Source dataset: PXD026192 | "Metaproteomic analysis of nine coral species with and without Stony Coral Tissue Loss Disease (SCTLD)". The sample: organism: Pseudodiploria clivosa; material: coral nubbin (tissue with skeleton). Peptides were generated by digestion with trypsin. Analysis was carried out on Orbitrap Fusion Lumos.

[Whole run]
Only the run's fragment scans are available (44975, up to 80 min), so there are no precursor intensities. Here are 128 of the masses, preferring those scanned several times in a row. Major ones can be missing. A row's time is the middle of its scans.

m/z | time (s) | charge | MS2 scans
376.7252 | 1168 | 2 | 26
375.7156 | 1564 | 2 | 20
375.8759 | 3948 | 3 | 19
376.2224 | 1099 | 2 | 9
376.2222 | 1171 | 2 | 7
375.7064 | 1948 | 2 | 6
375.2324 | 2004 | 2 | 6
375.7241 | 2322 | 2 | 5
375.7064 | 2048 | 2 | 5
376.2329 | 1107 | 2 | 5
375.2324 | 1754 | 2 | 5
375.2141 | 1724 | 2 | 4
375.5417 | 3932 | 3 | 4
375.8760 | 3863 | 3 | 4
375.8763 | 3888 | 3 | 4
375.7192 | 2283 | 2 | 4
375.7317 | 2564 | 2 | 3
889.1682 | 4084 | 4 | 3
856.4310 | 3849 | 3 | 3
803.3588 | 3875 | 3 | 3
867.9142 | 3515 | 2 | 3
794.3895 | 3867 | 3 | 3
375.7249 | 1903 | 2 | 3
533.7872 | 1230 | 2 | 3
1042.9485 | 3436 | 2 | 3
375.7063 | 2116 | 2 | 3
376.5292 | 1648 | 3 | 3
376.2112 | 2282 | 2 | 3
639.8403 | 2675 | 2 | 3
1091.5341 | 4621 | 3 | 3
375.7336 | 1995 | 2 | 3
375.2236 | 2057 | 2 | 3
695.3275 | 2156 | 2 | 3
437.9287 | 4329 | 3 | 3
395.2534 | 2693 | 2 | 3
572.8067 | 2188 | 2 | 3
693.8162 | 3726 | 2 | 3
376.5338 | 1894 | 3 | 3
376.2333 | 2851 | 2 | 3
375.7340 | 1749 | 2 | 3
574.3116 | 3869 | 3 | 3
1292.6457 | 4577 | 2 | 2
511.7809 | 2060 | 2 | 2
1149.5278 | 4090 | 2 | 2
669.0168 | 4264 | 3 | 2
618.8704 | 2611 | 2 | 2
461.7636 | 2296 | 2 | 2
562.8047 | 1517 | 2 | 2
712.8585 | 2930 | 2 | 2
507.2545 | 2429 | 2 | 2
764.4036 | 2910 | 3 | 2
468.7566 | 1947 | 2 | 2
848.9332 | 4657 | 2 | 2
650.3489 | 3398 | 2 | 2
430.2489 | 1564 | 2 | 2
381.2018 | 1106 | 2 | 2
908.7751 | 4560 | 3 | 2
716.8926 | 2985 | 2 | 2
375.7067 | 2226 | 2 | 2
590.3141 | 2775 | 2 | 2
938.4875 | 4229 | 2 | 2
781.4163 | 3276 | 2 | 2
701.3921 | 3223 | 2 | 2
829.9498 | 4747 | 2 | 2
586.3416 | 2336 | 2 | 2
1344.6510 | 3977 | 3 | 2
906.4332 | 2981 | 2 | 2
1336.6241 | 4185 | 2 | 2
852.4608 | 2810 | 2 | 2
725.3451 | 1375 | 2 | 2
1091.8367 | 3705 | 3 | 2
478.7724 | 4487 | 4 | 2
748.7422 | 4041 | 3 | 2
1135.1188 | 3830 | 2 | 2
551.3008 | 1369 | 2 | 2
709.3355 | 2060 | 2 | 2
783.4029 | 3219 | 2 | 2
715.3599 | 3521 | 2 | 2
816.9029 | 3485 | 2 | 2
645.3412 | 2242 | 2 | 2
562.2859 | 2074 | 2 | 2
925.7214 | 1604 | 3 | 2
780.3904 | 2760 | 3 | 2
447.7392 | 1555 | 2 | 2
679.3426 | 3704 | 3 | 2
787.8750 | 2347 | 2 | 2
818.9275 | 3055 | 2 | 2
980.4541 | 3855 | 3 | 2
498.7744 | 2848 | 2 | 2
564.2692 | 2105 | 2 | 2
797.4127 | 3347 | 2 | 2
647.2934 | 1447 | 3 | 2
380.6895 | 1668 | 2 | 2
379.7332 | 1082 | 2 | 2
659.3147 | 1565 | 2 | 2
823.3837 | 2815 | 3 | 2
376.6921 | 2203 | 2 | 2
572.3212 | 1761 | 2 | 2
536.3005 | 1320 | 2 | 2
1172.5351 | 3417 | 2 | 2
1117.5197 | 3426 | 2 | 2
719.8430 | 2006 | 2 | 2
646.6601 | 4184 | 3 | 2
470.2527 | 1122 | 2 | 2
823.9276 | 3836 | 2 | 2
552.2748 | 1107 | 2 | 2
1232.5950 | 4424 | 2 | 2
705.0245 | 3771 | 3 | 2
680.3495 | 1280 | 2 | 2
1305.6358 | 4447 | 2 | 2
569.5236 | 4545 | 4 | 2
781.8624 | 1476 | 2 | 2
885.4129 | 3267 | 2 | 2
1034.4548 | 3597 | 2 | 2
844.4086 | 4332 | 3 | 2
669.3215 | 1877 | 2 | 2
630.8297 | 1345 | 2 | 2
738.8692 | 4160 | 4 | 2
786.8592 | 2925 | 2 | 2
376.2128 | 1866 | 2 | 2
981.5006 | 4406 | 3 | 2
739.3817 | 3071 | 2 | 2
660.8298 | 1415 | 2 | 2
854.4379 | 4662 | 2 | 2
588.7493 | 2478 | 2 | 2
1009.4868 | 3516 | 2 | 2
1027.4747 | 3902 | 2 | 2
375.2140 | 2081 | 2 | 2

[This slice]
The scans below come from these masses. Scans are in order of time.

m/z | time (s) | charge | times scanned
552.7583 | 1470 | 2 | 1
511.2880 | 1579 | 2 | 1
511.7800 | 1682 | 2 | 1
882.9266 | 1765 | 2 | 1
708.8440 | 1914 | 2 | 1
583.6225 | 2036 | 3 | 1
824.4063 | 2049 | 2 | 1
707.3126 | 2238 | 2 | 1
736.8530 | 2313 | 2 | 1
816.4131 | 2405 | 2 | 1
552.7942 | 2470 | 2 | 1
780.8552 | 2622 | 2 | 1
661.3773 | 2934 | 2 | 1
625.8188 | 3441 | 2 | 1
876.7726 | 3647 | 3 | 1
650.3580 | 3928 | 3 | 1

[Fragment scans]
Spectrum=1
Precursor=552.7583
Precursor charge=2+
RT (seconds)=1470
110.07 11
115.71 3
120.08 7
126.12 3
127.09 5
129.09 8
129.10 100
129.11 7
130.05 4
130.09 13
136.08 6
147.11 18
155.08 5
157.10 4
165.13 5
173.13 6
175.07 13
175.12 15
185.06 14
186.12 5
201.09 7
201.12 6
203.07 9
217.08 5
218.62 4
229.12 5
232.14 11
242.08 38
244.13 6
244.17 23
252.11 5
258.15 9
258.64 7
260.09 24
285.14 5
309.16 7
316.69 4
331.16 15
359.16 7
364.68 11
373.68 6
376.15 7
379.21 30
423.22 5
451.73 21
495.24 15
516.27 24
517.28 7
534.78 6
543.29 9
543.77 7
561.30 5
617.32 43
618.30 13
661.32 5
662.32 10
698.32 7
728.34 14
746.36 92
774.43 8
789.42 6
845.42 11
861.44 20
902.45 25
Marked peaks: 175.12 -> y1; 232.14 -> y2; 379.21 -> y3; 516.27 -> y4; 617.32 -> y5; 309.16 -> y5(2+); 746.36 -> y6; 373.68 -> y6(2+); 845.42 -> y7; 423.22 -> y7(2+); 902.45 -> y8; 451.73 -> y8(2+); 495.24 -> y9(2+); 203.07 -> b2; 260.09 -> b3; 359.16 -> b4; 728.34 -> y6-H2O; 364.68 -> y6-H2O(2+); 185.06 -> b2-H2O; 242.08 -> b3-H2O; 175.07 -> a2; 331.16 -> a4; 129.10 -> internal-GV-CO; 157.10 -> internal-GV; 201.12 -> internal-VE-CO; 229.12 -> internal-VE; 244.13 -> internal-SGV; 285.14 -> internal-HF; 110.07 -> immonium H; 120.08 -> immonium F; 129.11 -> immonium R
Best hit: DSGVETHFGR
Est. probability: 0.99
Runners-up: none found

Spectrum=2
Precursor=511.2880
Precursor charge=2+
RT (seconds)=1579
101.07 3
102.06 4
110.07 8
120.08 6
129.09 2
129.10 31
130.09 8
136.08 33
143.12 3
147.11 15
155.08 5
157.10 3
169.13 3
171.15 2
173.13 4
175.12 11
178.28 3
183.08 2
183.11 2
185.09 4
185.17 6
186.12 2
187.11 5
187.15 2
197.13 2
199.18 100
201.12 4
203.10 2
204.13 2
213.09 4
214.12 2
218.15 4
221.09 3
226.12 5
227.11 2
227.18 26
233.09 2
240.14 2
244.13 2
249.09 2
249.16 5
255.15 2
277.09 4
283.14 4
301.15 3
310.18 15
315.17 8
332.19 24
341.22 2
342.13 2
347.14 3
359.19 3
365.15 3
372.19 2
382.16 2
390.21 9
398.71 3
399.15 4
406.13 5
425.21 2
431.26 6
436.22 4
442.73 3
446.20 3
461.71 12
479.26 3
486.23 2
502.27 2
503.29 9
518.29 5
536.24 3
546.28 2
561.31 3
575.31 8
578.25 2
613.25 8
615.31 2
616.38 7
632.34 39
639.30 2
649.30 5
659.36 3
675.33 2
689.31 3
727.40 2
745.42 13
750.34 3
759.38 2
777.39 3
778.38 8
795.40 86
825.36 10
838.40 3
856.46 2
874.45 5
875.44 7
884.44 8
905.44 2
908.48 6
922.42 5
Marked peaks: 147.11 -> y1; 218.15 -> y2; 332.19 -> y3; 431.26 -> y4; 518.29 -> y5; 575.31 -> y6; 632.34 -> y7; 795.40 -> y8; 908.48 -> y9; 227.18 -> b2; 129.10 -> y1-H2O; 130.09 -> y1-NH3; 201.12 -> y2-NH3; 315.17 -> y3-NH3; 615.31 -> y7-NH3; 777.39 -> y8-H2O; 199.18 -> a2; 186.12 -> internal-VN-CO; 187.11 -> internal-SV; 214.12 -> internal-VN; 221.09 -> internal-YG; 226.12 -> internal-GSV-H2O; 244.13 -> internal-GSV; 301.15 -> internal-SVN; 365.15 -> internal-YGGS; 372.19 -> internal-SVNA; 136.08 -> immonium Y
Best hit: IIYGGSVNAK
Est. probability: 0.99
Runners-up: none found

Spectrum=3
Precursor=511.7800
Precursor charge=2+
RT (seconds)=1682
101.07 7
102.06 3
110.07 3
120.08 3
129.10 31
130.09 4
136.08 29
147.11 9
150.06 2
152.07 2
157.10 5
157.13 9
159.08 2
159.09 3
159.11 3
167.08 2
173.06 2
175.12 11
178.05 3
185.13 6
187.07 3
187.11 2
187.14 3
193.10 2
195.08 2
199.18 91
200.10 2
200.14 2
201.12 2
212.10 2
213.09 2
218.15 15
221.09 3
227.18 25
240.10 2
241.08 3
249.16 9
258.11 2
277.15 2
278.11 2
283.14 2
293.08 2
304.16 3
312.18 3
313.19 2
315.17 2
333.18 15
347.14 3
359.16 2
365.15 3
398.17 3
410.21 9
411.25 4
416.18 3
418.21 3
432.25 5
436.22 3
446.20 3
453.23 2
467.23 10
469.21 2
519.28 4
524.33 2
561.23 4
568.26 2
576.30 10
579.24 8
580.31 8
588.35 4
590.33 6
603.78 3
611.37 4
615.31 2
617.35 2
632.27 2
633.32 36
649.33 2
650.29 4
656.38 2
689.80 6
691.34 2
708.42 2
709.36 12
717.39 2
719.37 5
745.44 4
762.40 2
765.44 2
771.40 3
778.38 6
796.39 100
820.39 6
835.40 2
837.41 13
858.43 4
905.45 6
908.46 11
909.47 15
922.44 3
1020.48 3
Relative to scan 2, the neutral mass is about 0.98 Da heavier. Shared peaks include scan 2's b2, y1 and y2. Moved by the same mass: scan 2's y3 to 333.18, y4 to 432.25, y5 to 519.28, y6 to 576.30, y7 to 633.32.
Marked peaks: 147.11 -> y1; 218.15 -> y2; 333.18 -> y3; 432.25 -> y4; 519.28 -> y5; 576.30 -> y6; 633.32 -> y7; 796.39 -> y8; 909.47 -> y9; 227.18 -> b2; 129.10 -> y1-H2O; 130.09 -> y1-NH3; 200.14 -> y2-H2O; 201.12 -> y2-NH3; 315.17 -> y3-H2O; 615.31 -> y7-H2O; 778.38 -> y8-H2O; 858.43 -> b9-H2O; 199.18 -> a2; 159.08 -> internal-N[+0.9840]A-CO; 159.11 -> internal-SV-CO; 187.07 -> internal-N[+0.9840]A; 187.11 -> internal-SV; 193.10 -> internal-YG-CO; 221.09 -> internal-YG; 249.16 -> internal-IY-CO; 277.15 -> internal-IY; 278.11 -> internal-YGG; 359.16 -> internal-GSVN[+0.9840]; 365.15 -> internal-YGGS; 136.08 -> immonium Y
Best hit: IIYGGSVN[+0.9840]AK
Est. probability: 0.99
Runners-up: none found

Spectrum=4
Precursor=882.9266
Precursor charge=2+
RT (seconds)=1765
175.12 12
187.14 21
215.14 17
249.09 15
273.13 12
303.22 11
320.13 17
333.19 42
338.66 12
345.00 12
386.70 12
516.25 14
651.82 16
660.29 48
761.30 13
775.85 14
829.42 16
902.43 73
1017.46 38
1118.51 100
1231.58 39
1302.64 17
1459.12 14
Marked peaks: 175.12 -> y1; 333.19 -> y3; 660.29 -> y6; 902.43 -> y9; 1017.46 -> y10; 1118.51 -> y11; 1231.58 -> y12; 1302.64 -> y13; 651.82 -> y13(2+); 775.85 -> y15(2+); 215.14 -> b2; 516.25 -> b5-H2O; 187.14 -> a2; 249.09 -> internal-TM[+15.9949]; 320.13 -> internal-TM[+15.9949]A
Best hit: TLTM[+15.9949]AITDGGKPDN[+0.9840]TGR
Est. probability: 0.99
Runners-up: none found

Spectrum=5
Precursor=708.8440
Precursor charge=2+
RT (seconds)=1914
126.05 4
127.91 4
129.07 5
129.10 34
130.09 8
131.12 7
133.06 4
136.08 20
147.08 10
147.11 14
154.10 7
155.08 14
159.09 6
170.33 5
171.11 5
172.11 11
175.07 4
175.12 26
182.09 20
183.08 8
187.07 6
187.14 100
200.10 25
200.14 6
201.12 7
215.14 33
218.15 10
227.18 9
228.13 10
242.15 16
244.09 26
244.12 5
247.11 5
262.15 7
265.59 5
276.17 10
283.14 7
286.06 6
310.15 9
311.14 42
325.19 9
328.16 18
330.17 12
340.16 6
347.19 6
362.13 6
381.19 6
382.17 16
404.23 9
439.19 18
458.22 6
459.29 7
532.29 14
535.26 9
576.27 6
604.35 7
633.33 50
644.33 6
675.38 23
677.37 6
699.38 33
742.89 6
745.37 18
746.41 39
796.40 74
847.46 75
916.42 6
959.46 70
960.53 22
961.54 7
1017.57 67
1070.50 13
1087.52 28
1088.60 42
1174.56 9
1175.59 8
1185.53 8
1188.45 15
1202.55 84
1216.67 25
Marked peaks: 175.12 -> y1; 276.17 -> y2; 404.23 -> y3; 532.29 -> y4; 633.33 -> y5; 796.40 -> y6; 959.46 -> y7; 1087.52 -> y8; 1202.55 -> y9; 215.14 -> b2; 330.17 -> b3; 458.22 -> b4; 1070.50 -> y8-NH3; 535.26 -> y8-H2O(2+); 1185.53 -> y9-NH3; 187.14 -> a2; 136.08 -> immonium Y
Best hit: TLDQYYTQQTR
Est. probability: 0.99
Runners-up: none found

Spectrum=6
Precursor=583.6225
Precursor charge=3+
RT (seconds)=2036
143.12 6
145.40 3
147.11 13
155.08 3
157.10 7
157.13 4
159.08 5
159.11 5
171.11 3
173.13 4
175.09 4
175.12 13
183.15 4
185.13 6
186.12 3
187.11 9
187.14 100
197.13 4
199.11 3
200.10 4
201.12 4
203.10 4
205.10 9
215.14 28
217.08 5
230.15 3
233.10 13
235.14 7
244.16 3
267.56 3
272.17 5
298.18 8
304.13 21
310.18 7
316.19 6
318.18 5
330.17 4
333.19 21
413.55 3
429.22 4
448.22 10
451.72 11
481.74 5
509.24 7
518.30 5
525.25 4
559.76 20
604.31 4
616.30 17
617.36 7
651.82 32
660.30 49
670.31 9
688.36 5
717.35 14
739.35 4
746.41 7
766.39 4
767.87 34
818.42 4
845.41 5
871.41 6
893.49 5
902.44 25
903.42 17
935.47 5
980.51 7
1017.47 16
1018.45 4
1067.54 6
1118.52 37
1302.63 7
Compared with scan 4, this peptide measures about 15.99 Da lighter. The peaks in common include that scan's y1, y3, y6, y9, y10, y11, y13 and y13(2+). Shifted by that mass, divided by the ion's charge: scan 4's y15(2+) to 767.87.
Marked peaks: 175.12 -> y1; 333.19 -> y3; 448.22 -> y4; 660.30 -> y6; 845.41 -> y8; 902.44 -> y9; 451.72 -> y9(2+); 1017.47 -> y10; 509.24 -> y10(2+); 1118.52 -> y11; 559.76 -> y11(2+); 616.30 -> y12(2+); 1302.63 -> y13; 651.82 -> y13(2+); 717.35 -> y14(2+); 767.87 -> y15(2+); 215.14 -> b2; 316.19 -> b3; 197.13 -> b2-H2O; 298.18 -> b3-H2O; 429.22 -> b4-H2O; 187.14 -> a2; 157.13 -> internal-AI-CO; 159.08 -> internal-TG; 185.13 -> internal-AI; 186.12 -> internal-GK; 205.10 -> internal-TM-CO; 217.08 -> internal-TD; 233.10 -> internal-TM; 304.13 -> internal-TMA; 330.17 -> internal-ITD
Best hit: TLTMAITDGGKPDN[+0.9840]TGR
Est. probability: 0.99
Runners-up: none found

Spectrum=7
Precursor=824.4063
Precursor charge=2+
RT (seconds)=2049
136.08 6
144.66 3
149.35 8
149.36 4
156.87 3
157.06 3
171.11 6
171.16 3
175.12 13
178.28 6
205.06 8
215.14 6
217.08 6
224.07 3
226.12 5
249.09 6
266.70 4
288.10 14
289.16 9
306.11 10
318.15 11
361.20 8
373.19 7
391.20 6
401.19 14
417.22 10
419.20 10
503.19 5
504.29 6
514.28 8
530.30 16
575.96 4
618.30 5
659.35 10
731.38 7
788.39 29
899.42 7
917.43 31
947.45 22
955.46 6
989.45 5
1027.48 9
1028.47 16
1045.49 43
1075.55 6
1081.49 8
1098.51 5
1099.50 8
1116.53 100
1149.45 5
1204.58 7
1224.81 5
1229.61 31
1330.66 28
Marked peaks: 175.12 -> y1; 289.16 -> y2; 417.22 -> y3; 530.30 -> y4; 659.35 -> y5; 788.39 -> y6; 917.43 -> y7; 1045.49 -> y8; 1116.53 -> y9; 1229.61 -> y10; 1330.66 -> y11; 171.11 -> b2; 318.15 -> b3; 419.20 -> b4; 731.38 -> b7; 989.45 -> b9; 899.42 -> y7-H2O; 1027.48 -> y8-H2O; 1028.47 -> y8-NH3; 1098.51 -> y9-H2O; 1099.50 -> y9-NH3; 401.19 -> b4-H2O; 205.06 -> internal-GM[+15.9949]; 215.14 -> internal-TL; 249.09 -> internal-M[+15.9949]T; 288.10 -> internal-GM[+15.9949]T-H2O; 306.11 -> internal-GM[+15.9949]T
Best hit: IGM[+15.9949]TLAQEEELQNR
Est. probability: 0.99
Runners-up: none found

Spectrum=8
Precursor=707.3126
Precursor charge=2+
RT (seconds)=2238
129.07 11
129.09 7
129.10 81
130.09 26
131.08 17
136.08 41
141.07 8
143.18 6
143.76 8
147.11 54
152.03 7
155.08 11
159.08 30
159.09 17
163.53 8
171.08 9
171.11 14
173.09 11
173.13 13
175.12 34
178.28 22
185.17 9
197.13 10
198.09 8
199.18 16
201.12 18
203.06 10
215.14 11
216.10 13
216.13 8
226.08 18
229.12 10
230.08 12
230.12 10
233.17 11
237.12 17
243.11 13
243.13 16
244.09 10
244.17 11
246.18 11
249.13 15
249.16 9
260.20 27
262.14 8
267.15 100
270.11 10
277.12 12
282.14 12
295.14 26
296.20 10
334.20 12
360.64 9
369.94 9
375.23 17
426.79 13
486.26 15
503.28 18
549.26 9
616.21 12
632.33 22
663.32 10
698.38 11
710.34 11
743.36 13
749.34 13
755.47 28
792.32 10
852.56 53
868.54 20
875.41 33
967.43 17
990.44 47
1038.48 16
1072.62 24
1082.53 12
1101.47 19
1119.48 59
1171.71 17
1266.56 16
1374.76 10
Marked peaks: 147.11 -> y1; 260.20 -> y2; 375.23 -> y3; 503.28 -> y4; 875.41 -> y7; 990.44 -> y8; 1119.48 -> y9; 1266.56 -> y10; 295.14 -> b2; 129.10 -> y1-H2O; 130.09 -> y1-NH3; 743.36 -> y6-NH3; 1101.47 -> y9-H2O; 267.15 -> a2
Best hit: FFEN[+0.9840]N[+0.9840]QEQDLK
Est. probability: 0.90
Runners-up: FFEN[+0.9840]NQ[+0.9840]EQDLK [0.05]

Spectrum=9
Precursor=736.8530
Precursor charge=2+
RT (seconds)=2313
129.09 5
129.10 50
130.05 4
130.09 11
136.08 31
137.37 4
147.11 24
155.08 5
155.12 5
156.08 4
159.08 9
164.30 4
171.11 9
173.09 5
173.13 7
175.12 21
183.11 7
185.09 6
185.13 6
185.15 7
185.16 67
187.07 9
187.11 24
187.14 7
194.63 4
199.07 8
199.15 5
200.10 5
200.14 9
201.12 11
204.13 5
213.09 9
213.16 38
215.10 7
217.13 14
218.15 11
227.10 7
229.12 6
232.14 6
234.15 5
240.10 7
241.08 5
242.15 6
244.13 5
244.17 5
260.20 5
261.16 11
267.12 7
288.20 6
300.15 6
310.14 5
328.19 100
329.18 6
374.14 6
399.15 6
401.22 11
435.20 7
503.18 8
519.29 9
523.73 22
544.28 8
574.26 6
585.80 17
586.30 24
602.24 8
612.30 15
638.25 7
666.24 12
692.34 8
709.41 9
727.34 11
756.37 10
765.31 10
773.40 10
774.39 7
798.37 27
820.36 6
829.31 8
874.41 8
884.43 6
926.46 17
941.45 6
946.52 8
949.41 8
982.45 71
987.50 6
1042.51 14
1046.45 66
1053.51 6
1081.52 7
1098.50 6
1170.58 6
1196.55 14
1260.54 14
Marked peaks: no ion series assigned
Best hit: no confident match

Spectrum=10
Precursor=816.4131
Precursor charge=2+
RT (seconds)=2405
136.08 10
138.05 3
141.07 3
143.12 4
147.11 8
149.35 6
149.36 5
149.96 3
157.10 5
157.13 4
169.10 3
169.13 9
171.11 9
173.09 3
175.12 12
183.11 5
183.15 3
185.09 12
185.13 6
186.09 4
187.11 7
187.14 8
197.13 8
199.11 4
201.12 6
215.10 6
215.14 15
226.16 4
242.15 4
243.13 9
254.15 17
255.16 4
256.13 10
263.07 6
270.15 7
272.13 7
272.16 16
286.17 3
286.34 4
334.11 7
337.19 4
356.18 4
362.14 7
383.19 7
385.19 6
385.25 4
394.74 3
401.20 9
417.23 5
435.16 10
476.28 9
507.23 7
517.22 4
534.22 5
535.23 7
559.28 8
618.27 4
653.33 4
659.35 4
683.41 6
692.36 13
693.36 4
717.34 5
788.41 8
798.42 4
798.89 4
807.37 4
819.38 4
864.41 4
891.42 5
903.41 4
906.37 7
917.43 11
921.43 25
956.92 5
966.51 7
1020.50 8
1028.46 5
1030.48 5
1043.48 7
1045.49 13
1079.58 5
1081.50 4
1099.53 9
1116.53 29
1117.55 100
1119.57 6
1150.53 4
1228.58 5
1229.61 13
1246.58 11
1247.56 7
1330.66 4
Compared with scan 7, the neutral mass is about 15.99 Da lighter. The peaks in common include scan 7's y1, y3, y5, y7, y8, y9, y10 and y11.
Marked peaks: 175.12 -> y1; 417.23 -> y3; 659.35 -> y5; 917.43 -> y7; 1045.49 -> y8; 1116.53 -> y9; 1229.61 -> y10; 1330.66 -> y11; 171.11 -> b2; 1028.46 -> y8-NH3; 385.19 -> b4-H2O; 143.12 -> a2
Best hit: IGMTLAQEEELQNR
Est. probability: 0.99
Runners-up: none found

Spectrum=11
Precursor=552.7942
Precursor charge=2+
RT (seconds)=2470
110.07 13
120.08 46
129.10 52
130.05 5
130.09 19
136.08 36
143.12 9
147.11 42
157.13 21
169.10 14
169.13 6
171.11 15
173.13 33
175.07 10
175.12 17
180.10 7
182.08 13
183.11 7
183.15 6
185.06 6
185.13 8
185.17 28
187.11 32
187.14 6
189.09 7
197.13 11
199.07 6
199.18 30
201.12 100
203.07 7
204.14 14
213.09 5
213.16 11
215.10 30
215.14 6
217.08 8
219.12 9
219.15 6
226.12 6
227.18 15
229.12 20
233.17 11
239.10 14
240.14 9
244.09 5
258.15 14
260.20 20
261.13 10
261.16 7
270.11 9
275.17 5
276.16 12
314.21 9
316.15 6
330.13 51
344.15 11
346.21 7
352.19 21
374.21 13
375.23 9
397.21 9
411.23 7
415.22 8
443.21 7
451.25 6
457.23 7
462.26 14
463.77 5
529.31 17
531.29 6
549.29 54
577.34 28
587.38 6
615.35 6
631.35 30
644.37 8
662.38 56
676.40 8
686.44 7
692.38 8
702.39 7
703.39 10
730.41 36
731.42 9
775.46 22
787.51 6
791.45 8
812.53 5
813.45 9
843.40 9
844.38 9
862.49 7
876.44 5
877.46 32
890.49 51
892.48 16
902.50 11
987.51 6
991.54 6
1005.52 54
Marked peaks: 147.11 -> y1; 276.16 -> y2; 375.23 -> y3; 462.26 -> y4; 549.29 -> y5; 662.38 -> y6; 775.46 -> y7; 890.49 -> y8; 1005.52 -> y9; 215.10 -> b2; 330.13 -> b3; 443.21 -> b4; 129.10 -> y1-H2O; 130.09 -> y1-NH3; 258.15 -> y2-H2O; 531.29 -> y5-H2O; 644.37 -> y6-H2O; 987.51 -> y9-H2O; 187.11 -> a2; 415.22 -> a4; 314.21 -> internal-LLS; 316.15 -> internal-SVE; 344.15 -> internal-DDL; 457.23 -> internal-DDLL
Best hit: VDDLLSSVEK
Est. probability: 0.99
Runners-up: none found

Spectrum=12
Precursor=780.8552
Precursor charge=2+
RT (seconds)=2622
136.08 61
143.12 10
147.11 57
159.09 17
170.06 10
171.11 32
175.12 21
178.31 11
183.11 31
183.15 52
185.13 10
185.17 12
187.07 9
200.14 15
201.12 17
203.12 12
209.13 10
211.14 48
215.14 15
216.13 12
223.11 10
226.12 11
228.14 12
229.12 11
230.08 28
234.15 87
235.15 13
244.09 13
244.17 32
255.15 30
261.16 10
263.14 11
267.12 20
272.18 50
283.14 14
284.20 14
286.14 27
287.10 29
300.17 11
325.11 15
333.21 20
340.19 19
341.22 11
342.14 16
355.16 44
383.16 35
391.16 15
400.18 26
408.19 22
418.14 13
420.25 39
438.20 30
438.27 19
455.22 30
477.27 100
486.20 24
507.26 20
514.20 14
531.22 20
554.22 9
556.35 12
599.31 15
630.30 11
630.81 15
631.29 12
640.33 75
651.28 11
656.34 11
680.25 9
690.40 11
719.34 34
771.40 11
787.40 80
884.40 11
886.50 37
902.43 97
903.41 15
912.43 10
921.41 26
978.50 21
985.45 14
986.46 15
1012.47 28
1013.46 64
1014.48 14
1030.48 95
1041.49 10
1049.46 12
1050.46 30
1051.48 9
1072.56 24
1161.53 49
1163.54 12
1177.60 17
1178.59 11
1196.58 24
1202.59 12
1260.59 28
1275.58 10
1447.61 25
Marked peaks: 147.11 -> y1; 234.15 -> y2; 333.21 -> y3; 420.25 -> y4; 477.27 -> y5; 640.33 -> y6; 787.40 -> y7; 902.43 -> y8; 1030.48 -> y9; 1161.53 -> y10; 1275.58 -> y11; 1447.61 -> y13; 171.11 -> b2; 286.14 -> b3; 400.18 -> b4; 531.22 -> b5; 216.13 -> y2-H2O; 1012.47 -> y9-H2O; 1013.46 -> y9-NH3; 383.16 -> b4-NH3; 514.20 -> b5-NH3; 143.12 -> a2; 230.08 -> internal-DN; 244.09 -> internal-QD; 287.10 -> internal-GDN; 391.16 -> internal-QDF; 554.22 -> internal-QDFY; 136.08 -> immonium Y
Best hit: LGDNMQDFYGSVSK
Est. probability: 0.99
Runners-up: none found

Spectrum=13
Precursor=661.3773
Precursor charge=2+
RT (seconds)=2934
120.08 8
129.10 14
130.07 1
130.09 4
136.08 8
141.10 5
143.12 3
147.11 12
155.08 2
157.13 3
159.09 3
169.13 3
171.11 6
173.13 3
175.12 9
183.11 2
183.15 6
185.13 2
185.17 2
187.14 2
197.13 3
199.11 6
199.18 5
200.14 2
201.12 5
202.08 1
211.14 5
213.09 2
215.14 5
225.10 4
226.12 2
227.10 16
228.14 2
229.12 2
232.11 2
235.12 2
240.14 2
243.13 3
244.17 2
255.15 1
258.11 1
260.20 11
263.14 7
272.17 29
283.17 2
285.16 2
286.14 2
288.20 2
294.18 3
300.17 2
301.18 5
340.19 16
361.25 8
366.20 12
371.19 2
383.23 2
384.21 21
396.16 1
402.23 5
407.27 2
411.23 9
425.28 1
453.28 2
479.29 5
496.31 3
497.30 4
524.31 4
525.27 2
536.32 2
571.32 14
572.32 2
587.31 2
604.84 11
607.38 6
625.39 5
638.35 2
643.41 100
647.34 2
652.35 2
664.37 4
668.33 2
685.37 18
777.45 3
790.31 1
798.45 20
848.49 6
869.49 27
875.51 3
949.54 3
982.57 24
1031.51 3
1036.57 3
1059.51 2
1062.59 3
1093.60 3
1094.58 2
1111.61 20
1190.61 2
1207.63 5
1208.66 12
Marked peaks: 175.12 -> y1; 571.32 -> y5; 685.37 -> y6; 798.45 -> y7; 869.49 -> y8; 982.57 -> y9; 1111.61 -> y10; 604.84 -> y11(2+); 211.14 -> b2; 340.19 -> b3; 453.28 -> b4; 524.31 -> b5; 848.49 -> b8; 668.33 -> y6-NH3; 1093.60 -> y10-H2O; 1094.58 -> y10-NH3; 183.15 -> a2; 425.28 -> a4; 496.31 -> a5; 411.23 -> internal-PELA; 638.35 -> internal-PELAIN
Best hit: IPELAINPLADR
Est. probability: 0.99
Runners-up: none found

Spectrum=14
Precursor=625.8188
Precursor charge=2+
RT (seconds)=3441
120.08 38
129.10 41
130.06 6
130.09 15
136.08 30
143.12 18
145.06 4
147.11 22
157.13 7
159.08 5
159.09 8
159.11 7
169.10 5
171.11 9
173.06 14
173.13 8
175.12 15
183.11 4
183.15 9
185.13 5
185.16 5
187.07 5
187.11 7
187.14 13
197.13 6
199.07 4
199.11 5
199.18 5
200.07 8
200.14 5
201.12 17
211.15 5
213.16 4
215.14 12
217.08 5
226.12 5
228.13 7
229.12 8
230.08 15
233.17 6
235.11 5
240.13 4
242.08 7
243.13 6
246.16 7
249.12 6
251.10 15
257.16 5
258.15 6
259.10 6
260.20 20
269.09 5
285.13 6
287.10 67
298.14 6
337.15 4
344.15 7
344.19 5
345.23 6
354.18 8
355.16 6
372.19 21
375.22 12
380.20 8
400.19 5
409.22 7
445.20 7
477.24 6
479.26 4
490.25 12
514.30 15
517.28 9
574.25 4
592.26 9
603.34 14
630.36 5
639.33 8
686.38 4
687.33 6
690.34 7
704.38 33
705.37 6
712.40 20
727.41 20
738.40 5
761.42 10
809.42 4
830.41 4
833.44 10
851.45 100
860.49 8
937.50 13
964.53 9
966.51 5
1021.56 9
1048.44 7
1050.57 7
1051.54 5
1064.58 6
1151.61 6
Marked peaks: 147.11 -> y1; 260.20 -> y2; 375.22 -> y3; 490.25 -> y4; 603.34 -> y5; 704.38 -> y6; 851.45 -> y7; 964.53 -> y8; 1021.56 -> y9; 173.06 -> b2; 230.08 -> b3; 287.10 -> b4; 400.19 -> b5; 129.10 -> y1-H2O; 130.09 -> y1-NH3; 833.44 -> y7-H2O; 269.09 -> b4-H2O; 145.06 -> a2; 259.10 -> a4; 372.19 -> a5; 228.13 -> internal-GGI; 344.15 -> internal-LN[+0.9840]D; 445.20 -> internal-TLN[+0.9840]D; 477.24 -> internal-FTLN[+0.9840]; 120.08 -> immonium F
Best hit: DGGGIFTLN[+0.9840]DLK
Est. probability: 0.99
Runners-up: none found

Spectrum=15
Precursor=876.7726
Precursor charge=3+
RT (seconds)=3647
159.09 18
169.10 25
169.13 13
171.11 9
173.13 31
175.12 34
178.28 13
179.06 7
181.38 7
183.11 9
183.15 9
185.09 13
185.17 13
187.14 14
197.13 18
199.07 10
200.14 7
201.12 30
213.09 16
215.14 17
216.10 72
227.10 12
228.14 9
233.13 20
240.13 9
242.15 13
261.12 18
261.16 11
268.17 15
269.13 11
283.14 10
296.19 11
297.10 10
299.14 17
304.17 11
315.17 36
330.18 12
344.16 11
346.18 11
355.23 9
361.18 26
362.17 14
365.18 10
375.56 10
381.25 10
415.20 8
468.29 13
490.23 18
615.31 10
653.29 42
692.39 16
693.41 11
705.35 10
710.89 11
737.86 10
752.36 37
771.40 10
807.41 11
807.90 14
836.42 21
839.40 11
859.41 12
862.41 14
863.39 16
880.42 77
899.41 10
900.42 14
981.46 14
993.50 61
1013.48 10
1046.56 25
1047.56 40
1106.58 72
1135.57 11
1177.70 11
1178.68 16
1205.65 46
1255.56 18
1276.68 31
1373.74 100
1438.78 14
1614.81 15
Marked peaks: 175.12 -> y1; 304.17 -> y2; 361.18 -> y3; 490.23 -> y4; 653.29 -> y5; 752.36 -> y6; 880.42 -> y7; 993.50 -> y8; 1106.58 -> y9; 1205.65 -> y10; 1276.68 -> y11; 1373.74 -> y12; 216.10 -> b2; 315.17 -> b3; 1255.56 -> b11; 344.16 -> y3-NH3; 862.41 -> y7-H2O; 863.39 -> y7-NH3; 199.07 -> b2-NH3; 169.10 -> internal-PA; 171.11 -> internal-AV; 200.14 -> internal-QV-CO; 228.14 -> internal-QV; 242.15 -> internal-IQ; 268.17 -> internal-PAV; 355.23 -> internal-LIQ; 381.25 -> internal-PAVL
Best hit: SQVFTTYADNQPAVLIQVYEGER
Est. probability: 0.99
Runners-up: none found

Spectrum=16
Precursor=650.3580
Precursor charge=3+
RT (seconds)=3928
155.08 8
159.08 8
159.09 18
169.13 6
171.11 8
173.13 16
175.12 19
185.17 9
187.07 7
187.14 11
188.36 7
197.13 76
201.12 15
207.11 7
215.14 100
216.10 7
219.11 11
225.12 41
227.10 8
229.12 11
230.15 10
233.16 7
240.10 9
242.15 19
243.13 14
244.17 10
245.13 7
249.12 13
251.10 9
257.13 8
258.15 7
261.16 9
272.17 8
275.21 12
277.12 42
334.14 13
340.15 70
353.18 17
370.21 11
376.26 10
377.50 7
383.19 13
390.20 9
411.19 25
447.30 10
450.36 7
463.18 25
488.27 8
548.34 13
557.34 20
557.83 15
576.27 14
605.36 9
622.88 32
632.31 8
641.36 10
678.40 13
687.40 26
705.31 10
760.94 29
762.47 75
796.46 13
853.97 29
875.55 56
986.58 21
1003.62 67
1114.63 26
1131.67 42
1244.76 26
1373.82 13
Marked peaks: 275.21 -> y2; 376.26 -> y3; 447.30 -> y4; 548.34 -> y5; 762.47 -> y7; 875.55 -> y8; 1003.62 -> y9; 1131.67 -> y10; 1244.76 -> y11; 622.88 -> y11(2+); 1373.82 -> y12; 687.40 -> y12(2+); 760.94 -> y13(2+); 796.46 -> y14(2+); 853.97 -> y15(2+); 243.13 -> b2; 576.27 -> b5; 705.31 -> b6; 986.58 -> y9-NH3; 1114.63 -> y10-NH3; 557.34 -> y10-H2O(2+); 557.83 -> y10-NH3(2+); 678.40 -> y12-H2O(2+); 225.12 -> b2-H2O; 340.15 -> b3-H2O; 411.19 -> b4-H2O; 215.14 -> a2; 159.08 -> internal-DA-CO; 187.07 -> internal-DA; 201.12 -> internal-ID-CO; 219.11 -> internal-AF; 229.12 -> internal-ID; 230.15 -> internal-TK; 242.15 -> internal-LQ; 249.12 -> internal-FE-CO; 257.13 -> internal-QQ; 277.12 -> internal-FE; 334.14 -> internal-DAF; 370.21 -> internal-LQQ; 390.20 -> internal-FEL; 463.18 -> internal-DAFE
Best hit: EIDAFELQQILTTATKK
Est. probability: 0.99
Runners-up: none found

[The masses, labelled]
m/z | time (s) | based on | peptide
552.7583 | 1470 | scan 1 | DSGVETHFGR
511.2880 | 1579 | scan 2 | IIYGGSVNAK
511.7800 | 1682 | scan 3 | IIYGGSVN[+0.9840]AK
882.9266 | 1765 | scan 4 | TLTM[+15.9949]AITDGGKPDN[+0.9840]TGR
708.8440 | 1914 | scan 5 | TLDQYYTQQTR
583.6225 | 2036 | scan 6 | TLTMAITDGGKPDN[+0.9840]TGR
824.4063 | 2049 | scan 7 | IGM[+15.9949]TLAQEEELQNR
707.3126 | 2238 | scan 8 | FFEN[+0.9840]N[+0.9840]QEQDLK (site uncertain)
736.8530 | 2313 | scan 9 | not assigned
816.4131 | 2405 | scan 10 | IGMTLAQEEELQNR
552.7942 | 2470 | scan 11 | VDDLLSSVEK
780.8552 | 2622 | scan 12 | LGDNMQDFYGSVSK
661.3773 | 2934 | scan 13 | IPELAINPLADR
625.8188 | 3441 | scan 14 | DGGGIFTLN[+0.9840]DLK
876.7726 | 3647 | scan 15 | SQVFTTYADNQPAVLIQVYEGER
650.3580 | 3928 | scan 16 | EIDAFELQQILTTATKK